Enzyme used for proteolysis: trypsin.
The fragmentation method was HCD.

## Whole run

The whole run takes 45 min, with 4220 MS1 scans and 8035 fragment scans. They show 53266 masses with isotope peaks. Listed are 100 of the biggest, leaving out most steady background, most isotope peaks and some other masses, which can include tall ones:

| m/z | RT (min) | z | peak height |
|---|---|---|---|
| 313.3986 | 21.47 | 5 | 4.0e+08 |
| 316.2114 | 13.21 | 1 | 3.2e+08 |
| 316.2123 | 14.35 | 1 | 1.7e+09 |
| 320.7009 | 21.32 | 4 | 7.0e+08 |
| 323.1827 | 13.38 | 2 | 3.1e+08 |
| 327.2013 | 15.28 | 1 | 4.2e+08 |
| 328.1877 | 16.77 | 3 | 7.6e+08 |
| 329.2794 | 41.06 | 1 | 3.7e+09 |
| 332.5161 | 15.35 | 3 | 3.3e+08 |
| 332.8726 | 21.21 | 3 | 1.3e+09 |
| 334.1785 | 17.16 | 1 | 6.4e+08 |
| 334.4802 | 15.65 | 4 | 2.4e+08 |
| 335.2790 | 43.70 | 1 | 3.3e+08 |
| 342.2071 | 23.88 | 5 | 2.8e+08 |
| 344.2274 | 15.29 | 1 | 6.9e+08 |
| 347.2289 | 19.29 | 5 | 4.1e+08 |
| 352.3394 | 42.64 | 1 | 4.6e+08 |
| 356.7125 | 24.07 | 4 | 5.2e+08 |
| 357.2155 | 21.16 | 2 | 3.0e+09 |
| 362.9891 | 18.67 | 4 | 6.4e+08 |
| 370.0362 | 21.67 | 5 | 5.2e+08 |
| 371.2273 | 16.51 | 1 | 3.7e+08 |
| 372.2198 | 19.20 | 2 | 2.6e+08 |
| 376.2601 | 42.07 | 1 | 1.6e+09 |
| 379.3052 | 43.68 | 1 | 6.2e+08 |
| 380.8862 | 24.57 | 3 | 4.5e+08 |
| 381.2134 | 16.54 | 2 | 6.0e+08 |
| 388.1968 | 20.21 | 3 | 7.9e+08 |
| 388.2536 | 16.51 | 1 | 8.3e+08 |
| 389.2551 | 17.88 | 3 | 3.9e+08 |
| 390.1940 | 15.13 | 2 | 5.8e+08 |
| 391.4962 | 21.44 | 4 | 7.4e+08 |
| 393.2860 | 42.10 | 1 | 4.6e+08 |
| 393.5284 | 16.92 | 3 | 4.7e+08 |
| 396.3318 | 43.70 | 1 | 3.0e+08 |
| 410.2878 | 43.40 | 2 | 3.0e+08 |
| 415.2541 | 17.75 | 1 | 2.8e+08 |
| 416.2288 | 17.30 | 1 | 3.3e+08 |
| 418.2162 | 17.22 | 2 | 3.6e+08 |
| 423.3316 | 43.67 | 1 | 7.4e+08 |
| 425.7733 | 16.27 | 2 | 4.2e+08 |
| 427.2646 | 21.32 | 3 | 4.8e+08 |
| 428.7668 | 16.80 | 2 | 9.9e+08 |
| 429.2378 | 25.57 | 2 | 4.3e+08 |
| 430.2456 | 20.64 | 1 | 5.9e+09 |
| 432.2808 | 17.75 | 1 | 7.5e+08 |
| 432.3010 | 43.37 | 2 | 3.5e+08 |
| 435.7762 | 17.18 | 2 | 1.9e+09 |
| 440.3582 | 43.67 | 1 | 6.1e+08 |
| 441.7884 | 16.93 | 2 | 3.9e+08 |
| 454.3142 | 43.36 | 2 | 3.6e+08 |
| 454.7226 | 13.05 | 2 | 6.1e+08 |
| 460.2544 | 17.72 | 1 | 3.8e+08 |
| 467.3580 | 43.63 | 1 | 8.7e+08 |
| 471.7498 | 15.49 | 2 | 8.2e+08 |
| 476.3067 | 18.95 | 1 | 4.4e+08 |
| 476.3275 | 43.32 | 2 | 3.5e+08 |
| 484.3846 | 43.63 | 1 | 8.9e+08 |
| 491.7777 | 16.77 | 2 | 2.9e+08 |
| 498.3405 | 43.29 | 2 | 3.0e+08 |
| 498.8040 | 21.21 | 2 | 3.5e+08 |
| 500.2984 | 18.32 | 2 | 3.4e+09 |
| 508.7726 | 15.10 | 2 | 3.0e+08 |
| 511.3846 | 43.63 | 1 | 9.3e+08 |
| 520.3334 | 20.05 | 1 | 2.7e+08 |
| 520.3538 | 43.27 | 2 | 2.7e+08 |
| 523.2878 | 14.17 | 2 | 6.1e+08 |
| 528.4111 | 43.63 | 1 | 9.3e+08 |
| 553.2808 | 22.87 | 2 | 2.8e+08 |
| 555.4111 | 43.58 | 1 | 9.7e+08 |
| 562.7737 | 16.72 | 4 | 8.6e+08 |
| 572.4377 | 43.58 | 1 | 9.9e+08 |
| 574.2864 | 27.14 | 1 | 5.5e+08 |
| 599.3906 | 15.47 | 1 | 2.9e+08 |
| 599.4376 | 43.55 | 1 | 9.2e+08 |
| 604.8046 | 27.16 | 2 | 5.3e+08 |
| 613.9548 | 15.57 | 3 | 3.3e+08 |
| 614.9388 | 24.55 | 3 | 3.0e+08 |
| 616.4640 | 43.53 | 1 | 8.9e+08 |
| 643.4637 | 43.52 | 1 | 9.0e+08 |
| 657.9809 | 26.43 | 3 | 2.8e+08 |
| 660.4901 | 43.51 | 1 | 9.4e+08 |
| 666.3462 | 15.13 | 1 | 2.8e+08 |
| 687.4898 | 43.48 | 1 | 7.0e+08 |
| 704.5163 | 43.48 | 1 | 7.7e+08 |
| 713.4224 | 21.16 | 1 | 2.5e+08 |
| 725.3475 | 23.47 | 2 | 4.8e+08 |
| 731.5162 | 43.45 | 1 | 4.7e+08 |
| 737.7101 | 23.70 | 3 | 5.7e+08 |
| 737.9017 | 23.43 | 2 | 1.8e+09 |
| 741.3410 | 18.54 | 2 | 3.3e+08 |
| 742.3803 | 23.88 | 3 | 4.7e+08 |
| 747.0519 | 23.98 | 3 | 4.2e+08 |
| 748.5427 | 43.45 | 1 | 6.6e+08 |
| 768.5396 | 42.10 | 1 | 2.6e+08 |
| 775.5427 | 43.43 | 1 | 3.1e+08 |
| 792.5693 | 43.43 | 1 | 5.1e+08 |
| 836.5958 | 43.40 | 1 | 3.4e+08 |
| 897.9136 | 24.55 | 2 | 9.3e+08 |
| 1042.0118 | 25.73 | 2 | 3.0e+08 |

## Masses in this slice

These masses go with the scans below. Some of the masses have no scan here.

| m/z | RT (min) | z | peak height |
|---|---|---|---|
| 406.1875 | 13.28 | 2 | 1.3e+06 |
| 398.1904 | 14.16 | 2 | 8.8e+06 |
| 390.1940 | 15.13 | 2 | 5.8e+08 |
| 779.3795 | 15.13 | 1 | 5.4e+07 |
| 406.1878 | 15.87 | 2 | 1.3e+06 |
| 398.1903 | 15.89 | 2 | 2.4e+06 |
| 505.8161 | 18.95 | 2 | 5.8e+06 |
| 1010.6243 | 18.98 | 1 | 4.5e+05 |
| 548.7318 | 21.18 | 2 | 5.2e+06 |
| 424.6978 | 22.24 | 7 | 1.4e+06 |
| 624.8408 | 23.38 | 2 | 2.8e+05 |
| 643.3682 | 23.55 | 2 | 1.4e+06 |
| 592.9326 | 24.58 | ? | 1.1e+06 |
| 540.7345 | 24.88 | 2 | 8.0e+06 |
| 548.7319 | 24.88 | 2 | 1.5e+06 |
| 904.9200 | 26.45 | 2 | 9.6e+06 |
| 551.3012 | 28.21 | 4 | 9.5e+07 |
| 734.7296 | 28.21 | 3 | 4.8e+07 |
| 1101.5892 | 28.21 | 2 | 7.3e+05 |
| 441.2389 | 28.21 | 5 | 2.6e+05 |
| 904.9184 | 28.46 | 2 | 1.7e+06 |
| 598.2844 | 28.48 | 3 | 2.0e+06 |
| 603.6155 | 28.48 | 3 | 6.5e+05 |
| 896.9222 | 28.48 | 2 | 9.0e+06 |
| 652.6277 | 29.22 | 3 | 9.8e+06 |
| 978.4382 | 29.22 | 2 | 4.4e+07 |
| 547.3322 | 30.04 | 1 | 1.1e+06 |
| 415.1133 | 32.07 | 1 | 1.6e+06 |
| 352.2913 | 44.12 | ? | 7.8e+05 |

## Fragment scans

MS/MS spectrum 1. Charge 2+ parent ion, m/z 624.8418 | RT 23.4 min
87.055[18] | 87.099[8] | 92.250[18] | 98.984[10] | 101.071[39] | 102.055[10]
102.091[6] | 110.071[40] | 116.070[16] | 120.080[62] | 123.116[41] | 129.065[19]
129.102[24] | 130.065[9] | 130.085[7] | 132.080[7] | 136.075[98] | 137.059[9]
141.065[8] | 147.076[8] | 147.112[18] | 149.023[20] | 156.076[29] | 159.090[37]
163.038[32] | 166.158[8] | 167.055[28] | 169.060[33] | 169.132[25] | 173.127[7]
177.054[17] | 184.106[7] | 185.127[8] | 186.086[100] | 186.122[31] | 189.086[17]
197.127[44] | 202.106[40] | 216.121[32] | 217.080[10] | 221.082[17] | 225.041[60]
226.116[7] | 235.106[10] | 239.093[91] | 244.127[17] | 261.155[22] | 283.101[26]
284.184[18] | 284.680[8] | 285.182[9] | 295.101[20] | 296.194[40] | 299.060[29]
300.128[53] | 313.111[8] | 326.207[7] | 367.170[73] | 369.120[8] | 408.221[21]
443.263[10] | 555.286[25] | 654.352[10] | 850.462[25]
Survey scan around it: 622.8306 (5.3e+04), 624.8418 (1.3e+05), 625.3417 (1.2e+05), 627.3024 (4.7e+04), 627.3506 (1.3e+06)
Proposed peptide: GQNVPVVFFNK
Confidence in the match: very high
Assigned peaks: 147.112 is y1 | 261.155 is y2 | 408.221 is y3 | 555.286 is y4 | 654.352 is y5 | 186.086 is b2 | 300.128 is b3 | 129.102 is y1-H2O | 130.085 is y1-NH3 | 244.127 is y2-NH3 | 169.060 is b2-NH3 | 283.101 is b3-NH3 | 296.194 is internal VPV | 443.263 is internal PVVF | 87.055 is Imm-N | 101.071 is Imm-Q | 120.080 is Imm-F

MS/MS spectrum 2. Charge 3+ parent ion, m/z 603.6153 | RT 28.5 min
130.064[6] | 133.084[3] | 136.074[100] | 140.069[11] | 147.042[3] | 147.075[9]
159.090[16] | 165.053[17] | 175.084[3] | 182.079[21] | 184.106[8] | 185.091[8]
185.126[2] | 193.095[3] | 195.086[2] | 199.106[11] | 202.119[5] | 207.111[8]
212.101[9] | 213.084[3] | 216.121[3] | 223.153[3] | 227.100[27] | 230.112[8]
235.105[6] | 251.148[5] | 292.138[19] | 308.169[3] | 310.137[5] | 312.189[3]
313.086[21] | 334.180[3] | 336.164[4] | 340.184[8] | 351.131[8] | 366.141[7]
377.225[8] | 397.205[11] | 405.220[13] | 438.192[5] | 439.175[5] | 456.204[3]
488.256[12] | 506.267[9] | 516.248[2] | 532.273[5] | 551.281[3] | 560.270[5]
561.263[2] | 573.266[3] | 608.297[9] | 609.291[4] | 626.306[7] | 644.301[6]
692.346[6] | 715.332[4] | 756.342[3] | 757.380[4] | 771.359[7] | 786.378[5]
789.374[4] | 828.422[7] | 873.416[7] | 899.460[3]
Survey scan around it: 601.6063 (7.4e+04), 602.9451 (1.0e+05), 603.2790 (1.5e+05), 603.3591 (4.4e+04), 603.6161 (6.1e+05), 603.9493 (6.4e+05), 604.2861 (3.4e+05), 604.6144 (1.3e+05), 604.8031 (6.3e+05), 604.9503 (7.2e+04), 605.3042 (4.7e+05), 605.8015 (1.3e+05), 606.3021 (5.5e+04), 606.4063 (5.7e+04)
Proposed peptide: QTPEIGYM[+15.9949]PGHLTWY
Confidence in the match: high
Assigned peaks: 182.079 is y1 | 873.416 is y7 | 230.112 is b2 | 456.204 is b4 | 626.306 is b6 | 789.374 is b7 | 212.101 is b2-H2O | 213.084 is b2-NH3 | 310.137 is b3-NH3 | 438.192 is b4-H2O | 439.175 is b4-NH3 | 551.281 is b5-H2O | 608.297 is b6-H2O | 771.359 is b7-H2O | 202.119 is a2 | 195.086 is internal GH | 199.106 is internal TP | 223.153 is internal HL-CO | 227.100 is internal PE | 251.148 is internal HL | 292.138 is internal PGH | 308.169 is internal GHL | 340.184 is internal PEI | 397.205 is internal PEIG | 405.220 is internal PGHL | 506.267 is internal PGHLT | 560.270 is internal PEIGY | 692.346 is internal PGHLTW | 136.074 is Imm-Y | 159.090 is Imm-W

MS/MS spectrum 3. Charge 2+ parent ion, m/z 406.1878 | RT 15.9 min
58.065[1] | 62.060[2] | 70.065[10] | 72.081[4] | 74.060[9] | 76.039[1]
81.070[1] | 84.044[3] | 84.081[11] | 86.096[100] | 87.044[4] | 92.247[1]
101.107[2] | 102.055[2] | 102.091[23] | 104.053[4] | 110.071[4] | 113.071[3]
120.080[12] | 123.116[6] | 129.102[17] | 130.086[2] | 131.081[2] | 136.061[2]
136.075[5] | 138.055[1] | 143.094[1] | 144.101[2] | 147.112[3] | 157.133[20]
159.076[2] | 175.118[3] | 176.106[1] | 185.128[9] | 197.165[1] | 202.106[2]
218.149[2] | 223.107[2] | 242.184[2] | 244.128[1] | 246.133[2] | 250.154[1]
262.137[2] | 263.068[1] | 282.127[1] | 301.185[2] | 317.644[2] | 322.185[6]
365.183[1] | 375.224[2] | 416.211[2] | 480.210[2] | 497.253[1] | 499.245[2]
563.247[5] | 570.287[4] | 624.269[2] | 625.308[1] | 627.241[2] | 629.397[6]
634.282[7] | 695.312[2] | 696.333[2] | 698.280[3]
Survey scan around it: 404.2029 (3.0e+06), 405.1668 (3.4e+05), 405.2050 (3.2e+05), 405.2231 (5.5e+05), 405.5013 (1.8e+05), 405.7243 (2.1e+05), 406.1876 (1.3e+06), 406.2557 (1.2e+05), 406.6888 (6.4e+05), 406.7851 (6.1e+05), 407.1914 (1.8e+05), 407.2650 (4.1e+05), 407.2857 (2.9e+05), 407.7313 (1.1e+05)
Proposed peptide: LAM[+15.9949]DM[+15.9949]AK
Confidence in the match: very high
Assigned peaks: 147.112 is y1 | 218.149 is y2 | 365.183 is y3 | 480.210 is y4 | 627.241 is y5 | 698.280 is y6 | 185.128 is b2 | 129.102 is y1-H2O | 130.086 is y1-NH3 | 301.185 is y3-CH4SO | 416.211 is y4-CH4SO | 563.247 is y5-CH4SO | 634.282 is y6-CH4SO | 157.133 is a2 | 263.068 is internal M[+15.9949]D | 84.081 is Imm-K-NH3 | 86.096 is Imm-L/I | 101.107 is Imm-K | 104.053 is Imm-M

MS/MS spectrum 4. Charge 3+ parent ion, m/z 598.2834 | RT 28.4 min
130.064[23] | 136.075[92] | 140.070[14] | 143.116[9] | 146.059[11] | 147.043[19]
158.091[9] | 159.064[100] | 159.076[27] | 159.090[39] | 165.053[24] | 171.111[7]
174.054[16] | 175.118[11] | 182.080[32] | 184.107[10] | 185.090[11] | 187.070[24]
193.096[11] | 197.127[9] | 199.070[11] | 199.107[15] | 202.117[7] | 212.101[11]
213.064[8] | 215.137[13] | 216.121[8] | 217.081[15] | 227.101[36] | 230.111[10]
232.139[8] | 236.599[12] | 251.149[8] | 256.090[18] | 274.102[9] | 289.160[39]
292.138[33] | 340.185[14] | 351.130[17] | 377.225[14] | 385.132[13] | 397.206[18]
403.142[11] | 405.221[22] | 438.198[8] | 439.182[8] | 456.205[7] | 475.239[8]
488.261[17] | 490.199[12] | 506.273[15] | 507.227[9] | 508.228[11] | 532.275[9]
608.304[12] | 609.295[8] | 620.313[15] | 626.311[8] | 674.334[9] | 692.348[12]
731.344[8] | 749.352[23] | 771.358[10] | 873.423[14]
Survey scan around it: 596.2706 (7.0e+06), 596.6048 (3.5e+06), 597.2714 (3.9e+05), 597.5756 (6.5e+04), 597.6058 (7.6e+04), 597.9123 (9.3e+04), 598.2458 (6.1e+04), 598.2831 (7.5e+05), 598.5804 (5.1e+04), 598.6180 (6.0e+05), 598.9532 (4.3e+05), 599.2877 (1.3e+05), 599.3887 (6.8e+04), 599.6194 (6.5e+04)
Compared with scan 2, this peptide measures about 16.00 Da lighter. Shared peaks include scan 2's b2, b4, b6, y1 and y7.
Proposed peptide: QTPEIGYMPGHLTWY
Confidence in the match: high
Assigned peaks: 182.080 is y1 | 873.423 is y7 | 230.111 is b2 | 456.205 is b4 | 626.311 is b6 | 212.101 is b2-H2O | 438.198 is b4-H2O | 439.182 is b4-NH3 | 608.304 is b6-H2O | 771.358 is b7-H2O | 202.117 is a2 | 292.138 is internal PGH | 340.185 is internal PEI | 397.206 is internal PEIG | 405.221 is internal PGHL | 692.348 is internal PGHLTW | 136.075 is Imm-Y | 159.090 is Imm-W

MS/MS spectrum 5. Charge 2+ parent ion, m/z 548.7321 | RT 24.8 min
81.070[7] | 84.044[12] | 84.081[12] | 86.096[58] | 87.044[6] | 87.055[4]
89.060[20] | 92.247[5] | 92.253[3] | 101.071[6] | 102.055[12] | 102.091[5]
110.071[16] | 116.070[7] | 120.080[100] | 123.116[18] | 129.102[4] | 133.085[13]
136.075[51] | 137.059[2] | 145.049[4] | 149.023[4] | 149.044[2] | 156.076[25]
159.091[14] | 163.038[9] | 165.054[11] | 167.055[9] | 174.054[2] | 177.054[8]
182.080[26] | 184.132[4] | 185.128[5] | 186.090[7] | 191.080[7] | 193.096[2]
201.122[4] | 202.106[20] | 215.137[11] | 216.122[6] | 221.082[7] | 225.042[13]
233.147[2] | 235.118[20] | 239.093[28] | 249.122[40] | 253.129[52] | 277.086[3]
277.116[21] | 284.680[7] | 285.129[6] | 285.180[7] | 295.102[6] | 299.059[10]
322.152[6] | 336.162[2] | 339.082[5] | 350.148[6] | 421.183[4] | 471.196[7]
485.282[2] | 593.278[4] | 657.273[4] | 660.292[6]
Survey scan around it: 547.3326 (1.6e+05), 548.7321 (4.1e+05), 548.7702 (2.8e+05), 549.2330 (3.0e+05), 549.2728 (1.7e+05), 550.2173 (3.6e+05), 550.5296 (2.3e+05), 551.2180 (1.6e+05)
Proposed peptide: FEYWAM[+15.9949]PH
Confidence in the match: very high
Assigned peaks: 156.076 is y1 | 253.129 is y2 | 471.196 is y4 | 657.273 is y5 | 277.116 is b2 | 235.118 is y2-H2O | 336.162 is y3-CH4SO | 593.278 is y5-CH4SO | 249.122 is a2 | 322.152 is internal YW-CO | 350.148 is internal YW | 421.183 is internal YWA | 84.044 is Imm-E-H2O | 102.055 is Imm-E | 110.071 is Imm-H | 120.080 is Imm-F | 136.075 is Imm-Y | 159.091 is Imm-W

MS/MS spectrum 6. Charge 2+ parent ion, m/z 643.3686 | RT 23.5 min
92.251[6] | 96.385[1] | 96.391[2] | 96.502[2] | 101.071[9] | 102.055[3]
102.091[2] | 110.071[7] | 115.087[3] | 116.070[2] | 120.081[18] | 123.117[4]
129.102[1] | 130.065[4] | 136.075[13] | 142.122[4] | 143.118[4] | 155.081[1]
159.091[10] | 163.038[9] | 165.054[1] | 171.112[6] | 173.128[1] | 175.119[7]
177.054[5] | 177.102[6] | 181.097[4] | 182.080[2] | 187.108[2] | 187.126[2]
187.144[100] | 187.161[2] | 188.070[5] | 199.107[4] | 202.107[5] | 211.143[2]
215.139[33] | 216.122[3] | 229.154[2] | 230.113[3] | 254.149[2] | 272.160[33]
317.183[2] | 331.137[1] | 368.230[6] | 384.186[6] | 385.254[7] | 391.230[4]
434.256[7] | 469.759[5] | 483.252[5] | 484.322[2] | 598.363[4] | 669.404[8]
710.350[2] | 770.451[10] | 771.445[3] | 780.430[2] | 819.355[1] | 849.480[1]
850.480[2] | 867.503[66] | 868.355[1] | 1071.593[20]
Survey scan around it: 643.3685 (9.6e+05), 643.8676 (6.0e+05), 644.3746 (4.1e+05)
Proposed peptide: TIGFPTANVPLR
Confidence in the match: very high
Assigned peaks: 175.119 is y1 | 385.254 is y3 | 484.322 is y4 | 598.363 is y5 | 669.404 is y6 | 770.451 is y7 | 867.503 is y8 | 434.256 is y8²⁺ | 1071.593 is y10 | 215.139 is b2 | 272.160 is b3 | 368.230 is y3-NH3 | 850.480 is y8-NH3 | 254.149 is b3-H2O | 187.144 is a2 | 143.118 is internal IG-CO | 171.112 is internal IG | 181.097 is internal PT-H2O | 199.107 is internal PT | 211.143 is internal PL | 384.186 is internal PTAN | 483.252 is internal PTANV | 120.081 is Imm-F

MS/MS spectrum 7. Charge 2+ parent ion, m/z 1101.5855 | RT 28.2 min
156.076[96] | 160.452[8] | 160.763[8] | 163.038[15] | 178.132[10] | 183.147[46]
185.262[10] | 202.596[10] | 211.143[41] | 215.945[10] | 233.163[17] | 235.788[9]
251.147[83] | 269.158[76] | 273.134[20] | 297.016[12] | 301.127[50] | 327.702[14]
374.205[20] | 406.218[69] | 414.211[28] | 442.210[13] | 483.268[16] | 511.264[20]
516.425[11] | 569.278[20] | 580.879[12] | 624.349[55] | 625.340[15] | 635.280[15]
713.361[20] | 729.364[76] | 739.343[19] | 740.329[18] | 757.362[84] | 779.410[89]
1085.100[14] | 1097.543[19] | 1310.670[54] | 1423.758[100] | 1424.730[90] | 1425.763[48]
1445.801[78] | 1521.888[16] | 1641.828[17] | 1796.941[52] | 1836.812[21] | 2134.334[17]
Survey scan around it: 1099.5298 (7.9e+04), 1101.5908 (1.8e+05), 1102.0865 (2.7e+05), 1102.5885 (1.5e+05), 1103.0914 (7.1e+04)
Proposed peptide: LFSTGNHPIETLLPLYHLH
Confidence in the match: high
Assigned peaks: 156.076 is y1 | 269.158 is y2 | 406.218 is y3 | 569.278 is y4 | 779.410 is y6 | 1445.801 is y12 | 757.362 is b7 | 1310.670 is b12 | 1423.758 is b13 | 1796.941 is b16 | 251.147 is y2-H2O | 739.343 is b7-H2O | 740.329 is b7-NH3 | 233.163 is a2 | 729.364 is a7 | 183.147 is internal PI-CO | 211.143 is internal PI | 273.134 is internal YH-CO | 301.127 is internal YH | 374.205 is internal PLY | 414.211 is internal LYH | 511.264 is internal PLYH | 624.349 is internal PLYHL

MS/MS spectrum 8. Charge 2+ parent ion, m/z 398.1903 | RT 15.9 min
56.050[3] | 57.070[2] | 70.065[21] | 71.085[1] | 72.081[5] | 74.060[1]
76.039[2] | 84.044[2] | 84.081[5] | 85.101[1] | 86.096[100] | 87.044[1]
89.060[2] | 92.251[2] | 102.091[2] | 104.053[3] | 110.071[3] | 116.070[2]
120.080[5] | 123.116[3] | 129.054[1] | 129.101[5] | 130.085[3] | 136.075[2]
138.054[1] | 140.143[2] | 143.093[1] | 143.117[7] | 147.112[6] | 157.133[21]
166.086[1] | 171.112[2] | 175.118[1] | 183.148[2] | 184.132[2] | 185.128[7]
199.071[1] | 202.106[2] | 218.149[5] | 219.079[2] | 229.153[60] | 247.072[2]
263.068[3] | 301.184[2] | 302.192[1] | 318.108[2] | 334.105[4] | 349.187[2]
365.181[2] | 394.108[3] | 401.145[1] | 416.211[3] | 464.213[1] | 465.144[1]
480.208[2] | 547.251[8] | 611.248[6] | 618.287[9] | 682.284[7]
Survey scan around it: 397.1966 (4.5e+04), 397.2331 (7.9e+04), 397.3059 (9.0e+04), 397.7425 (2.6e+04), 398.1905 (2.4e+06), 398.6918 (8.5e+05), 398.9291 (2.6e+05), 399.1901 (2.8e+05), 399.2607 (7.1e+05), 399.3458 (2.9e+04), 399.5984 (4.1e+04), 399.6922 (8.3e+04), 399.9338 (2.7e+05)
Proposed peptide: LAM[+15.9949]DMAK
Confidence in the match: low
Could also be: LAMDM[+15.9949]AK [low]
Positional isomers that this scan does not fully resolve.
Assigned peaks (first sequence): 147.112 is y1 | 218.149 is y2 | 349.187 is y3 | 464.213 is y4 | 611.248 is y5 | 682.284 is y6 | 185.128 is b2 | 129.101 is y1-H2O | 130.085 is y1-NH3 | 547.251 is y5-CH4SO | 618.287 is y6-CH4SO | 157.133 is a2 | 219.079 is internal AM[+15.9949] | 247.072 is internal DM | 263.068 is internal M[+15.9949]D | 318.108 is internal DMA | 334.105 is internal AM[+15.9949]D | 394.108 is internal M[+15.9949]DM | 465.144 is internal AM[+15.9949]DM | 84.081 is Imm-K-NH3 | 86.096 is Imm-L/I | 104.053 is Imm-M

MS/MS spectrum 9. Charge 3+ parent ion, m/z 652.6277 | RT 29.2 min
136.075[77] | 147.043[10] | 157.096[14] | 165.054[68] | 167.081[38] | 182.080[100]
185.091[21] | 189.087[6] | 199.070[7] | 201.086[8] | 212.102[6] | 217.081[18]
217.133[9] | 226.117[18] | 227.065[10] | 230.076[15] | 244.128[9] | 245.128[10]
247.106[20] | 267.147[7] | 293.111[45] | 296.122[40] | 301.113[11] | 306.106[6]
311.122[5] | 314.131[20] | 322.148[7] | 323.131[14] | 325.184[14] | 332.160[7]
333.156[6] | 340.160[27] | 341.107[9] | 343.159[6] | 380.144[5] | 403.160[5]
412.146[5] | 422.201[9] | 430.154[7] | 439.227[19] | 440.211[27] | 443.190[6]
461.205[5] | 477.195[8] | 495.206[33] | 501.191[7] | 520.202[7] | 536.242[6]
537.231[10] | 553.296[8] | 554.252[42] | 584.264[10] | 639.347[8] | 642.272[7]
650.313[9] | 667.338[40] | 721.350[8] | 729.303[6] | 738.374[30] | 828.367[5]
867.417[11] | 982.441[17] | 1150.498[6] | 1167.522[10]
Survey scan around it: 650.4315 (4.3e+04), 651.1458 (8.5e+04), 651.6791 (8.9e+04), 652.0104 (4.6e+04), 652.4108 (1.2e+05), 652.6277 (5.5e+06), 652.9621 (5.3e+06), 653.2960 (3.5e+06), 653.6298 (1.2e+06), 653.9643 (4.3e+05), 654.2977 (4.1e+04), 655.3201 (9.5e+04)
Proposed peptide: NPQVDIAEDNAFFPSEY
Confidence in the match: very high
Assigned peaks: 182.080 is y1 | 311.122 is y2 | 495.206 is y4 | 642.272 is y5 | 212.102 is b2 | 340.160 is b3 | 439.227 is b4 | 554.252 is b5 | 667.338 is b6 | 738.374 is b7 | 867.417 is b8 | 982.441 is b9 | 1167.522 is b11 | 293.111 is y2-H2O | 380.144 is y3-H2O | 477.195 is y4-H2O | 322.148 is b3-H2O | 323.131 is b3-NH3 | 422.201 is b4-NH3 | 536.242 is b5-H2O | 537.231 is b5-NH3 | 650.313 is b6-NH3 | 721.350 is b7-NH3 | 1150.498 is b11-NH3 | 639.347 is a6 | 157.096 is internal PS-CO | 167.081 is internal PS-H2O | 185.091 is internal PS | 189.087 is internal SE-CO | 199.070 is internal SE-H2O | 201.086 is internal AE | 217.081 is internal SE | 217.133 is internal FP-CO | 226.117 is internal PQ | 230.076 is internal DN | 245.128 is internal FP | 296.122 is internal PSE-H2O | 301.113 is internal DNA | 314.131 is internal PSE | 325.184 is internal PQV | 332.160 is internal FPS | 333.156 is internal NAF | 343.159 is internal QVD | 430.154 is internal AEDN | 440.211 is internal PQVD | 553.296 is internal PQVDI | 136.075 is Imm-Y

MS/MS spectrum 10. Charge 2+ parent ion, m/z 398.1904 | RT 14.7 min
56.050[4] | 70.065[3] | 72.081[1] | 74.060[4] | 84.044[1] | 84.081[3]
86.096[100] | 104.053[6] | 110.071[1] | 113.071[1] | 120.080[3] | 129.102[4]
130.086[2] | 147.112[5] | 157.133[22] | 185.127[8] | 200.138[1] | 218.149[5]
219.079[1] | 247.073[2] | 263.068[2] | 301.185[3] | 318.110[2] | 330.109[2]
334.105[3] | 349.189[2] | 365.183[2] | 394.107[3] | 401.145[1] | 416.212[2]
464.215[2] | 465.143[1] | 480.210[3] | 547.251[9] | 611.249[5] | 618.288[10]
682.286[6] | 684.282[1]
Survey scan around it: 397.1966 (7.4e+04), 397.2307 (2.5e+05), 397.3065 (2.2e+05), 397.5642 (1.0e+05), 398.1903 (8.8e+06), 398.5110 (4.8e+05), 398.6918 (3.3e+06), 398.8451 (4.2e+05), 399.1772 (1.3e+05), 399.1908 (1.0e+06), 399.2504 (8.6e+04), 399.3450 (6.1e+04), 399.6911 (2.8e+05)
Against scan 3, this peptide measures about 15.99 Da lighter. The peaks in common include scan 3's b2, y1 and y2. Shifted by that mass: scan 3's y3 to 349.189, y4 to 464.215, y5 to 611.249, y6 to 682.286.
Proposed peptide: LAM[+15.9949]DMAK
Confidence in the match: low
Could also be: LAMDM[+15.9949]AK [low]
Positional isomers that this scan does not fully resolve.
Assigned peaks (first sequence): 147.112 is y1 | 218.149 is y2 | 349.189 is y3 | 464.215 is y4 | 611.249 is y5 | 682.286 is y6 | 185.127 is b2 | 129.102 is y1-H2O | 130.086 is y1-NH3 | 200.138 is y2-H2O | 547.251 is y5-CH4SO | 618.288 is y6-CH4SO | 157.133 is a2 | 219.079 is internal AM[+15.9949] | 247.073 is internal DM | 263.068 is internal M[+15.9949]D | 318.110 is internal DMA | 334.105 is internal AM[+15.9949]D | 394.107 is internal M[+15.9949]DM | 465.143 is internal AM[+15.9949]DM | 84.081 is Imm-K-NH3 | 86.096 is Imm-L/I | 104.053 is Imm-M

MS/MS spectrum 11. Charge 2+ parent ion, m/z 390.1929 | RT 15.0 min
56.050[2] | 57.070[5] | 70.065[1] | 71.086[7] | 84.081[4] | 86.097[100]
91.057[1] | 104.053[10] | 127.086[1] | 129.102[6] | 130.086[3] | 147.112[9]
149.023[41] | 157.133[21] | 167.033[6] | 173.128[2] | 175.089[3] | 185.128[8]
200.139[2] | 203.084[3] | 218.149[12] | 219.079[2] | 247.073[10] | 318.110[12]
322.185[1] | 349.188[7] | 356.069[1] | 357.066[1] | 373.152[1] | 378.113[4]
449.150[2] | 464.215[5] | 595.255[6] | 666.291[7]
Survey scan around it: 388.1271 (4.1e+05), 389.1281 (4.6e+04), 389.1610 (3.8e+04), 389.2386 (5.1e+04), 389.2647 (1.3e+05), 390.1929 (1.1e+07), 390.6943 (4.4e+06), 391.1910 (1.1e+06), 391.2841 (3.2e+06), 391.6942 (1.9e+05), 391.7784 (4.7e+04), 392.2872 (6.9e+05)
Relative to scan 3, the neutral mass is about 31.99 Da lighter. Shared peaks include that scan's b2, y1 and y2. Shifted by that mass: that scan's y5 to 595.255, y6 to 666.291.
Proposed peptide: LAMDMAK
Confidence in the match: very high
Assigned peaks: 147.112 is y1 | 218.149 is y2 | 349.188 is y3 | 464.215 is y4 | 595.255 is y5 | 666.291 is y6 | 185.128 is b2 | 129.102 is y1-H2O | 130.086 is y1-NH3 | 200.139 is y2-H2O | 157.133 is a2 | 175.089 is internal AM-CO | 203.084 is internal AM | 219.079 is internal MD-CO | 247.073 is internal MD | 318.110 is internal AMD | 378.113 is internal MDM | 449.150 is internal AMDM | 84.081 is Imm-K-NH3 | 86.097 is Imm-L/I | 104.053 is Imm-M

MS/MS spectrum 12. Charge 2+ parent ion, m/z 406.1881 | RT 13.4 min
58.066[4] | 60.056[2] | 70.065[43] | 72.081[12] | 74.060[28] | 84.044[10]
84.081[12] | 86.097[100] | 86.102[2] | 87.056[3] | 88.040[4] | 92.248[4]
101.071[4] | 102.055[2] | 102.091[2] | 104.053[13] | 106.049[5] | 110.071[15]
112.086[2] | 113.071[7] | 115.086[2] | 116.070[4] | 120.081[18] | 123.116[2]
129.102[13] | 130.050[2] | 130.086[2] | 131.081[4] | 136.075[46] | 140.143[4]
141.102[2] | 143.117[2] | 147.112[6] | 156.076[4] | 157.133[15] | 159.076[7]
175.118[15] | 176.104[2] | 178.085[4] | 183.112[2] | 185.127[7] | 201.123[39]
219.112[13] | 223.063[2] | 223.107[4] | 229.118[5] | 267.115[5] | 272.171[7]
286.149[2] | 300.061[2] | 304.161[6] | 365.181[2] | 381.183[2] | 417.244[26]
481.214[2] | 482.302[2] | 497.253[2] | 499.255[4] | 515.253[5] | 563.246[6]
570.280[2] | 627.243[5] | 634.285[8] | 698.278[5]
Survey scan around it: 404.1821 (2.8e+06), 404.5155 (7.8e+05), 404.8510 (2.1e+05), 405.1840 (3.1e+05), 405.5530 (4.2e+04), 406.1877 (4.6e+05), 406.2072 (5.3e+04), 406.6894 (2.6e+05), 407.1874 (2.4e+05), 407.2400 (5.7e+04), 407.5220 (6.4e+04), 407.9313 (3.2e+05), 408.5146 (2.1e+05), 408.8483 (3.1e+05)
The same precursor as scan 3, but 2 min earlier. Recurring here: that scan's b2, y1, y3, y5 and y6.
Proposed peptide: LAM[+15.9949]DM[+15.9949]AK
Confidence in the match: high
Assigned peaks: 147.112 is y1 | 365.181 is y3 | 627.243 is y5 | 698.278 is y6 | 185.127 is b2 | 129.102 is y1-H2O | 130.086 is y1-NH3 | 201.123 is y2-NH3 | 563.246 is y5-CH4SO | 634.285 is y6-CH4SO | 157.133 is a2 | 304.161 is a3 | 84.081 is Imm-K-NH3 | 86.097 is Imm-L/I | 88.040 is Imm-D | 104.053 is Imm-M

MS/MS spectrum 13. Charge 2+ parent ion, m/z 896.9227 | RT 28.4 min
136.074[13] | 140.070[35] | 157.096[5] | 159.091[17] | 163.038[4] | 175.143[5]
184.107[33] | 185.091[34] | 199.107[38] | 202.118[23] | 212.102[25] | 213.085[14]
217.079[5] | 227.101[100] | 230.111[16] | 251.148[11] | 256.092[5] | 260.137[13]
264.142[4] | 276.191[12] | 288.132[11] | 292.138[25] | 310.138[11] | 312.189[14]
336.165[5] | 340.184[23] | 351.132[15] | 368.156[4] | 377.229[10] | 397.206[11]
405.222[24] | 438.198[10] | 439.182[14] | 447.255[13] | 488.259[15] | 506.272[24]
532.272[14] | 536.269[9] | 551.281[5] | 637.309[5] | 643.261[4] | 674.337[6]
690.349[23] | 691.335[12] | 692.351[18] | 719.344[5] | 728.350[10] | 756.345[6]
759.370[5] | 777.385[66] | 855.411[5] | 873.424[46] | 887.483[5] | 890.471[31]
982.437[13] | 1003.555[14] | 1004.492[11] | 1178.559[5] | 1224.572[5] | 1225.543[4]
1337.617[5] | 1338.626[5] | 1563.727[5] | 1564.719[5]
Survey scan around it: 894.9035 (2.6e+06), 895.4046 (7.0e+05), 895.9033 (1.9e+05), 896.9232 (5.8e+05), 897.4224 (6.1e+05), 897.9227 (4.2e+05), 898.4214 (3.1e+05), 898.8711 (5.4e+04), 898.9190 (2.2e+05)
Proposed peptide: QTPEIGYMPGHLTWY
Confidence in the match: high
Assigned peaks: 368.156 is y2 | 719.344 is y5 | 873.424 is y7 | 1337.617 is y11 | 1563.727 is y13 | 230.111 is b2 | 855.411 is y7-H2O | 212.102 is b2-H2O | 213.085 is b2-NH3 | 310.138 is b3-NH3 | 438.198 is b4-H2O | 439.182 is b4-NH3 | 551.281 is b5-H2O | 202.118 is a2 | 292.138 is internal PGH | 340.184 is internal PEI | 397.206 is internal PEIG | 405.222 is internal PGHL | 136.074 is Imm-Y | 159.091 is Imm-W | 1338.626 is y11 iso1 | 1564.719 is y13 iso1

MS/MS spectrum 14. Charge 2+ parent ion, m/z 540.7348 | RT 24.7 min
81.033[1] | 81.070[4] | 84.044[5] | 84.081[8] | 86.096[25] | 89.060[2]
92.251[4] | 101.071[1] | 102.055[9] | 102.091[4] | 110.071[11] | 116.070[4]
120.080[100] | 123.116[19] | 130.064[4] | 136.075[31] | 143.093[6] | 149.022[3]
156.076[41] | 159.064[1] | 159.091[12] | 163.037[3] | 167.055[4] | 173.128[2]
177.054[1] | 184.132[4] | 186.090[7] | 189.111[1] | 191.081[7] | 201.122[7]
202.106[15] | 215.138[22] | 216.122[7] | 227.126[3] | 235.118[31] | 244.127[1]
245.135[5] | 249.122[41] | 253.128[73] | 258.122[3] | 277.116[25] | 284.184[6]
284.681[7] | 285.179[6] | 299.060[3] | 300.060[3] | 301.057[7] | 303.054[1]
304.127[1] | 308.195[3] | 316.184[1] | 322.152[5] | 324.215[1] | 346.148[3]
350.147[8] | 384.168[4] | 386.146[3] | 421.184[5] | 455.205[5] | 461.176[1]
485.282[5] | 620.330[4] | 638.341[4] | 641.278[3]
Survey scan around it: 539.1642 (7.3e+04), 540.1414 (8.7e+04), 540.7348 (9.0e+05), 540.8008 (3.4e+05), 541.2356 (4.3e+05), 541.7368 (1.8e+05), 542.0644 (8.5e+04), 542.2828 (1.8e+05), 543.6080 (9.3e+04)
Relative to scan 5, this peptide measures about 15.99 Da lighter. Recurring here: scan 5's b2, y1 and y2. Moved by the same mass: scan 5's y4 to 455.205, y5 to 641.278.
Proposed peptide: FEYWAMPH
Confidence in the match: very high
Assigned peaks: 156.076 is y1 | 253.128 is y2 | 384.168 is y3 | 455.205 is y4 | 641.278 is y5 | 277.116 is b2 | 235.118 is y2-H2O | 249.122 is a2 | 258.122 is internal WA | 322.152 is internal YW-CO | 350.147 is internal YW | 421.184 is internal YWA | 84.044 is Imm-E-H2O | 102.055 is Imm-E | 110.071 is Imm-H | 120.080 is Imm-F | 136.075 is Imm-Y | 159.091 is Imm-W

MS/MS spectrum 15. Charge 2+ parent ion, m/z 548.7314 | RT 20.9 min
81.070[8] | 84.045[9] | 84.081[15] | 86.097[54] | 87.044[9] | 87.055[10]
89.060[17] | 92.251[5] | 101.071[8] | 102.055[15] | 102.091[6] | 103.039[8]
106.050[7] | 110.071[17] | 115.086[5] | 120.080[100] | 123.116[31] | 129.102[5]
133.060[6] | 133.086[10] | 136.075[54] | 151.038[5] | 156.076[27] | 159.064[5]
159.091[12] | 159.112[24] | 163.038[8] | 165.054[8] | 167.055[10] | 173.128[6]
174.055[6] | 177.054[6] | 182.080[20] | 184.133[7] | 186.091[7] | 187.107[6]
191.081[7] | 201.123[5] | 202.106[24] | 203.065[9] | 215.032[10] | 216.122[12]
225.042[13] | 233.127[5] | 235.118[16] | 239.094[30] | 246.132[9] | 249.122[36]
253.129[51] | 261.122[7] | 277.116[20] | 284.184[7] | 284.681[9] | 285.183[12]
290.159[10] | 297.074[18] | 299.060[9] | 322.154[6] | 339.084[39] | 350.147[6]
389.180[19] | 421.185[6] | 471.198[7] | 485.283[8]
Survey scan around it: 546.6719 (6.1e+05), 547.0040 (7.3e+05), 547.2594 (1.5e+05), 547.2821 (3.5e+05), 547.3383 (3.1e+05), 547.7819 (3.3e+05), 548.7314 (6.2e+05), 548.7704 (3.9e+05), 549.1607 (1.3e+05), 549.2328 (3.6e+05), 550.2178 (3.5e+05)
Proposed peptide: FEYWAM[+15.9949]PH
Confidence in the match: low
Assigned peaks: 156.076 is y1 | 253.129 is y2 | 471.198 is y4 | 277.116 is b2 | 235.118 is y2-H2O | 249.122 is a2 | 421.185 is internal YWA | 84.045 is Imm-E-H2O | 102.055 is Imm-E | 110.071 is Imm-H | 120.080 is Imm-F | 136.075 is Imm-Y | 159.091 is Imm-W

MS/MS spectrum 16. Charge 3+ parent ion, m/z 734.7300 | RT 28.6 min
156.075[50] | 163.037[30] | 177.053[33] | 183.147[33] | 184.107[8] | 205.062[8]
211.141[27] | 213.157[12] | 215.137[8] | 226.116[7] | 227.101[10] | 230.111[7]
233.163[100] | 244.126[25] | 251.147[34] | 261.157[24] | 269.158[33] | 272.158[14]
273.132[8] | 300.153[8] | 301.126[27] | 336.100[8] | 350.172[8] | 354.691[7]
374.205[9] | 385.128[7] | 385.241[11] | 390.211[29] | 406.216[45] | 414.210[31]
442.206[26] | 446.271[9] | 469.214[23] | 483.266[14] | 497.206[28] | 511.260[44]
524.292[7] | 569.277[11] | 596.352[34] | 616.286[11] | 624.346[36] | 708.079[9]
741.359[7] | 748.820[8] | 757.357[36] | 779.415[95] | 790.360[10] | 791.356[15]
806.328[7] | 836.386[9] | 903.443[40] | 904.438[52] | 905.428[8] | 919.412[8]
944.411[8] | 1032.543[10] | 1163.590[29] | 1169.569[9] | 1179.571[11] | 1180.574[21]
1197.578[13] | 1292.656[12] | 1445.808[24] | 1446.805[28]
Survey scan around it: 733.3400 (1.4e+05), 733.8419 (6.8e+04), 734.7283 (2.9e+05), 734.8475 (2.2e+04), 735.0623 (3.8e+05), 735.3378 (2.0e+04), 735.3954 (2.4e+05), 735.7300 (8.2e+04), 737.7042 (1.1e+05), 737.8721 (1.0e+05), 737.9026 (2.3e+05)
The same neutral mass as scan 7, at another charge and at about the same time. The peaks in common include scan 7's b7, y1, y2, y3, y4, y6 and y12.
Proposed peptide: LFSTGNHPIETLLPLYHLH
Confidence in the match: high
Assigned peaks: 156.075 is y1 | 269.158 is y2 | 406.216 is y3 | 569.277 is y4 | 779.415 is y6 | 390.211 is y6²⁺ | 1445.808 is y12 | 261.157 is b2 | 757.357 is b7 | 1197.578 is b11 | 251.147 is y2-H2O | 1179.571 is b11-H2O | 1292.656 is b12-H2O | 233.163 is a2 | 374.205 is internal PLY | 414.210 is internal LYH | 511.260 is internal PLYH | 624.346 is internal PLYHL | 1446.805 is y12 iso1

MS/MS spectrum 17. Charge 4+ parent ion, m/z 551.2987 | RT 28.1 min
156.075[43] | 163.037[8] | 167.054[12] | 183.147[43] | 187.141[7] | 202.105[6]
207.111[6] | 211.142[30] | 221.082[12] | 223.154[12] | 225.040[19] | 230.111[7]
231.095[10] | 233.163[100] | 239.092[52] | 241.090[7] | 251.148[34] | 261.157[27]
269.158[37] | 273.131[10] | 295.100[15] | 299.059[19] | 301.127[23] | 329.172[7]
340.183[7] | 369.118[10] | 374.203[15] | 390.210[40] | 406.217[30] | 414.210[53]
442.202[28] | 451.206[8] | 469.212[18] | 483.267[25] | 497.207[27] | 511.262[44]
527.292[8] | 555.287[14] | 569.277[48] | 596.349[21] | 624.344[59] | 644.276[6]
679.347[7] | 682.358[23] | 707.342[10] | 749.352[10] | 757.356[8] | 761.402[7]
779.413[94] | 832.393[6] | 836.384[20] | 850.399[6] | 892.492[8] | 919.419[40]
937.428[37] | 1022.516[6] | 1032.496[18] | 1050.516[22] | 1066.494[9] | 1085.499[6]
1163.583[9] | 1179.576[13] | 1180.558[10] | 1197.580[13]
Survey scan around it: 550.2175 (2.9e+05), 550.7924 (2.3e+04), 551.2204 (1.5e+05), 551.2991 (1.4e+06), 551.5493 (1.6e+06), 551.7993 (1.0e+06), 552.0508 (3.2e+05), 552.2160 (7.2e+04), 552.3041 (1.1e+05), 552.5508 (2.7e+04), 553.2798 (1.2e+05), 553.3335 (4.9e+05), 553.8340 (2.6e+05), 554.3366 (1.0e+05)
Same neutral mass as scan 16, at another charge. The peaks in common include that scan's b7, b11, y1, y2, y3, y4, y6 and y6²⁺.
Proposed peptide: LFSTGNHPIETLLPLYHLH
Confidence in the match: very high
Assigned peaks: 156.075 is y1 | 269.158 is y2 | 406.217 is y3 | 569.277 is y4 | 682.358 is y5 | 779.413 is y6 | 390.210 is y6²⁺ | 892.492 is y7 | 261.157 is b2 | 757.356 is b7 | 1197.580 is b11 | 251.148 is y2-H2O | 1179.576 is b11-H2O | 1180.558 is b11-NH3 | 233.163 is a2 | 340.183 is internal PIE | 374.203 is internal PLY | 414.210 is internal LYH | 511.262 is internal PLYH | 527.292 is internal LYHL | 624.344 is internal PLYHL

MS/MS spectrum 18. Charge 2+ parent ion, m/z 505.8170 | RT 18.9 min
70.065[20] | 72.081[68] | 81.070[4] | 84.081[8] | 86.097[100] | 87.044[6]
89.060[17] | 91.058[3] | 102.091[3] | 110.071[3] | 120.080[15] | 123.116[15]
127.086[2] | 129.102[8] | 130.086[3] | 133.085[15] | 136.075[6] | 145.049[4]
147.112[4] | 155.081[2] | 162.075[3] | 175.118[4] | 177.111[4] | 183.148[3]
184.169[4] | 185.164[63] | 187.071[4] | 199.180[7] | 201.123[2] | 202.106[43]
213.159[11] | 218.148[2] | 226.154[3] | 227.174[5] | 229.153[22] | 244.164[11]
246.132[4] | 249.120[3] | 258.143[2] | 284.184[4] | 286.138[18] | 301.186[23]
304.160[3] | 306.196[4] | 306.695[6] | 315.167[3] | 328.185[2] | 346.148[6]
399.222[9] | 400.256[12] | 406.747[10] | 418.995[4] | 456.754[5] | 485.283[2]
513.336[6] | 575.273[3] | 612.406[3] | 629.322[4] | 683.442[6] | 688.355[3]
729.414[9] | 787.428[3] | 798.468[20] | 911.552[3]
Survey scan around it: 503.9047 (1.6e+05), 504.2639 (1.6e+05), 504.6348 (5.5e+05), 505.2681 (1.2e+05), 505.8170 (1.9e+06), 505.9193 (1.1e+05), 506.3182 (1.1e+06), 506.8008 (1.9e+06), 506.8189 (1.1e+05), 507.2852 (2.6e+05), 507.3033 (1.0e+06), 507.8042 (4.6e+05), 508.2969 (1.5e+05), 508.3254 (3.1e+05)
Proposed peptide: VIDAVIVGPK
Confidence in the match: very high
Assigned peaks: 147.112 is y1 | 244.164 is y2 | 301.186 is y3 | 400.256 is y4 | 513.336 is y5 | 612.406 is y6 | 683.442 is y7 | 798.468 is y8 | 911.552 is y9 | 213.159 is b2 | 328.185 is b3 | 399.222 is b4 | 129.102 is y1-H2O | 130.086 is y1-NH3 | 226.154 is y2-H2O | 185.164 is a2 | 127.086 is internal GP-CO | 155.081 is internal GP | 187.071 is internal DA | 286.138 is internal DAV | 70.065 is Imm-P | 72.081 is Imm-V | 84.081 is Imm-K-NH3 | 86.097 is Imm-L/I

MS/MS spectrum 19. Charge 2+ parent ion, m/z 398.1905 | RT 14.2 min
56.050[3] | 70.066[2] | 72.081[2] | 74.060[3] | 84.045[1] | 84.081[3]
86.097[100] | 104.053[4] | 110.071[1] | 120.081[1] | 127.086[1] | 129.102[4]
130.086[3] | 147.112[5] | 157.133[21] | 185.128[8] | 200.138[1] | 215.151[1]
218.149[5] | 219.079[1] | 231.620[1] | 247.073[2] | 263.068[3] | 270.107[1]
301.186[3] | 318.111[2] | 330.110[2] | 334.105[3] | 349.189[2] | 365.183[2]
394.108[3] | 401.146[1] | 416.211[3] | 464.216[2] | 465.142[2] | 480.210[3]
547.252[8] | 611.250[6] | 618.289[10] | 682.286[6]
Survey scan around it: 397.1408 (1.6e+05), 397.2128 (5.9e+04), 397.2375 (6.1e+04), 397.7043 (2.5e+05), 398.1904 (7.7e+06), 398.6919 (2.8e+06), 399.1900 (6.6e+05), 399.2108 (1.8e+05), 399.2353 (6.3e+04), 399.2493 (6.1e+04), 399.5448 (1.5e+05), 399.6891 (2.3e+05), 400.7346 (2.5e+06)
Relative to scan 3, this peptide measures about 15.99 Da lighter. Recurring here: scan 3's b2, y1 and y2. Moved by the same mass: that scan's y3 to 349.189, y4 to 464.216, y5 to 611.250, y6 to 682.286.
Proposed peptide: LAM[+15.9949]DMAK
Confidence in the match: low
Could also be: LAMDM[+15.9949]AK [low]
Positional isomers that this scan does not fully resolve.
Assigned peaks (first sequence): 147.112 is y1 | 218.149 is y2 | 349.189 is y3 | 464.216 is y4 | 611.250 is y5 | 682.286 is y6 | 185.128 is b2 | 129.102 is y1-H2O | 130.086 is y1-NH3 | 200.138 is y2-H2O | 547.252 is y5-CH4SO | 618.289 is y6-CH4SO | 157.133 is a2 | 219.079 is internal AM[+15.9949] | 247.073 is internal DM | 263.068 is internal M[+15.9949]D | 318.111 is internal DMA | 334.105 is internal AM[+15.9949]D | 394.108 is internal M[+15.9949]DM | 465.142 is internal AM[+15.9949]DM | 84.081 is Imm-K-NH3 | 86.097 is Imm-L/I | 104.053 is Imm-M

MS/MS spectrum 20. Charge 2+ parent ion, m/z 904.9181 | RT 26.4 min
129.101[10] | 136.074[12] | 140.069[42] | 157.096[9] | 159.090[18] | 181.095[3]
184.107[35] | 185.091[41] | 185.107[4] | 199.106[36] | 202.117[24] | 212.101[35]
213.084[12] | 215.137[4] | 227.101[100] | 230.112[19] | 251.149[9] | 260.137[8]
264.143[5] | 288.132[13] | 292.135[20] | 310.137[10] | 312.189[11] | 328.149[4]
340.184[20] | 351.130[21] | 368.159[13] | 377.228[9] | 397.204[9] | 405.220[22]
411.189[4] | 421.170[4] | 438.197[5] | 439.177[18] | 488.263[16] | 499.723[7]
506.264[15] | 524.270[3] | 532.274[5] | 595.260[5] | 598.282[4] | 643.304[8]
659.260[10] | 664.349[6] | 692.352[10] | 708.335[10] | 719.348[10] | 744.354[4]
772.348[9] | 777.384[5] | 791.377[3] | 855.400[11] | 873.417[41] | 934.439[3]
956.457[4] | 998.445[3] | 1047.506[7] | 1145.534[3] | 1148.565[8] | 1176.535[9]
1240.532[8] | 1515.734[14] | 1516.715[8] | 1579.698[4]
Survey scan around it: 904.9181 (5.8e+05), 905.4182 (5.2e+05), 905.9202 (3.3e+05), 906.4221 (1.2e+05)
Compared with scan 13, the neutral mass is about 15.99 Da heavier. Shared peaks include scan 13's b2, y2, y5 and y7. Shifted by that mass: that scan's y13 to 1579.698.
Proposed peptide: QTPEIGYM[+15.9949]PGHLTWY
Confidence in the match: moderate
Assigned peaks: 368.159 is y2 | 719.348 is y5 | 873.417 is y7 | 1240.532 is y10 | 1579.698 is y13 | 230.112 is b2 | 855.400 is y7-H2O | 956.457 is y8-CH4SO | 1176.535 is y10-CH4SO | 212.101 is b2-H2O | 213.084 is b2-NH3 | 310.137 is b3-NH3 | 438.197 is b4-H2O | 439.177 is b4-NH3 | 772.348 is b7-NH3 | 202.117 is a2 | 328.149 is internal TPE | 340.184 is internal PEI | 397.204 is internal PEIG | 405.220 is internal PGHL | 506.264 is internal PGHLT | 136.074 is Imm-Y | 159.090 is Imm-W

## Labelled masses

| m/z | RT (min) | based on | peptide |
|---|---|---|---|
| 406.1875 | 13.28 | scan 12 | LAM[+15.9949]DM[+15.9949]AK |
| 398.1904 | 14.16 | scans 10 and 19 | LAM[+15.9949]DMAK (site uncertain) |
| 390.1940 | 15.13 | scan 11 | LAMDMAK |
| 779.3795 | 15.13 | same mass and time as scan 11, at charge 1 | LAMDMAK |
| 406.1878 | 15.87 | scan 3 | LAM[+15.9949]DM[+15.9949]AK |
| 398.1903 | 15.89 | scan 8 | LAM[+15.9949]DMAK (site uncertain) |
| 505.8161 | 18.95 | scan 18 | VIDAVIVGPK |
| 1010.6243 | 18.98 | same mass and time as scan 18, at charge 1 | VIDAVIVGPK |
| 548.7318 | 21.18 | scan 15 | FEYWAM[+15.9949]PH (only a guess) |
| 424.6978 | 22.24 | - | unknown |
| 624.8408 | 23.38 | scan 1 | GQNVPVVFFNK |
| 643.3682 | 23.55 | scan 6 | TIGFPTANVPLR |
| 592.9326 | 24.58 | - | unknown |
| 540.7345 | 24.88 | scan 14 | FEYWAMPH |
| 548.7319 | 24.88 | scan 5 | FEYWAM[+15.9949]PH |
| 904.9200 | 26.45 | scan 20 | QTPEIGYM[+15.9949]PGHLTWY (uncertain) |
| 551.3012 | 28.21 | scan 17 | LFSTGNHPIETLLPLYHLH |
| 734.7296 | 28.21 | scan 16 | LFSTGNHPIETLLPLYHLH |
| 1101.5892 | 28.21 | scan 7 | LFSTGNHPIETLLPLYHLH |
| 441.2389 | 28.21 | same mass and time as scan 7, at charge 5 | LFSTGNHPIETLLPLYHLH |
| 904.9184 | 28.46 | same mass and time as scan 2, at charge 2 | QTPEIGYM[+15.9949]PGHLTWY |
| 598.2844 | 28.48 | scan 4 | QTPEIGYMPGHLTWY |
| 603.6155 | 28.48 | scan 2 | QTPEIGYM[+15.9949]PGHLTWY |
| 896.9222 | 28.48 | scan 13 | QTPEIGYMPGHLTWY |
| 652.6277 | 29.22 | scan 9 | NPQVDIAEDNAFFPSEY |
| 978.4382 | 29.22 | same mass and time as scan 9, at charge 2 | NPQVDIAEDNAFFPSEY |
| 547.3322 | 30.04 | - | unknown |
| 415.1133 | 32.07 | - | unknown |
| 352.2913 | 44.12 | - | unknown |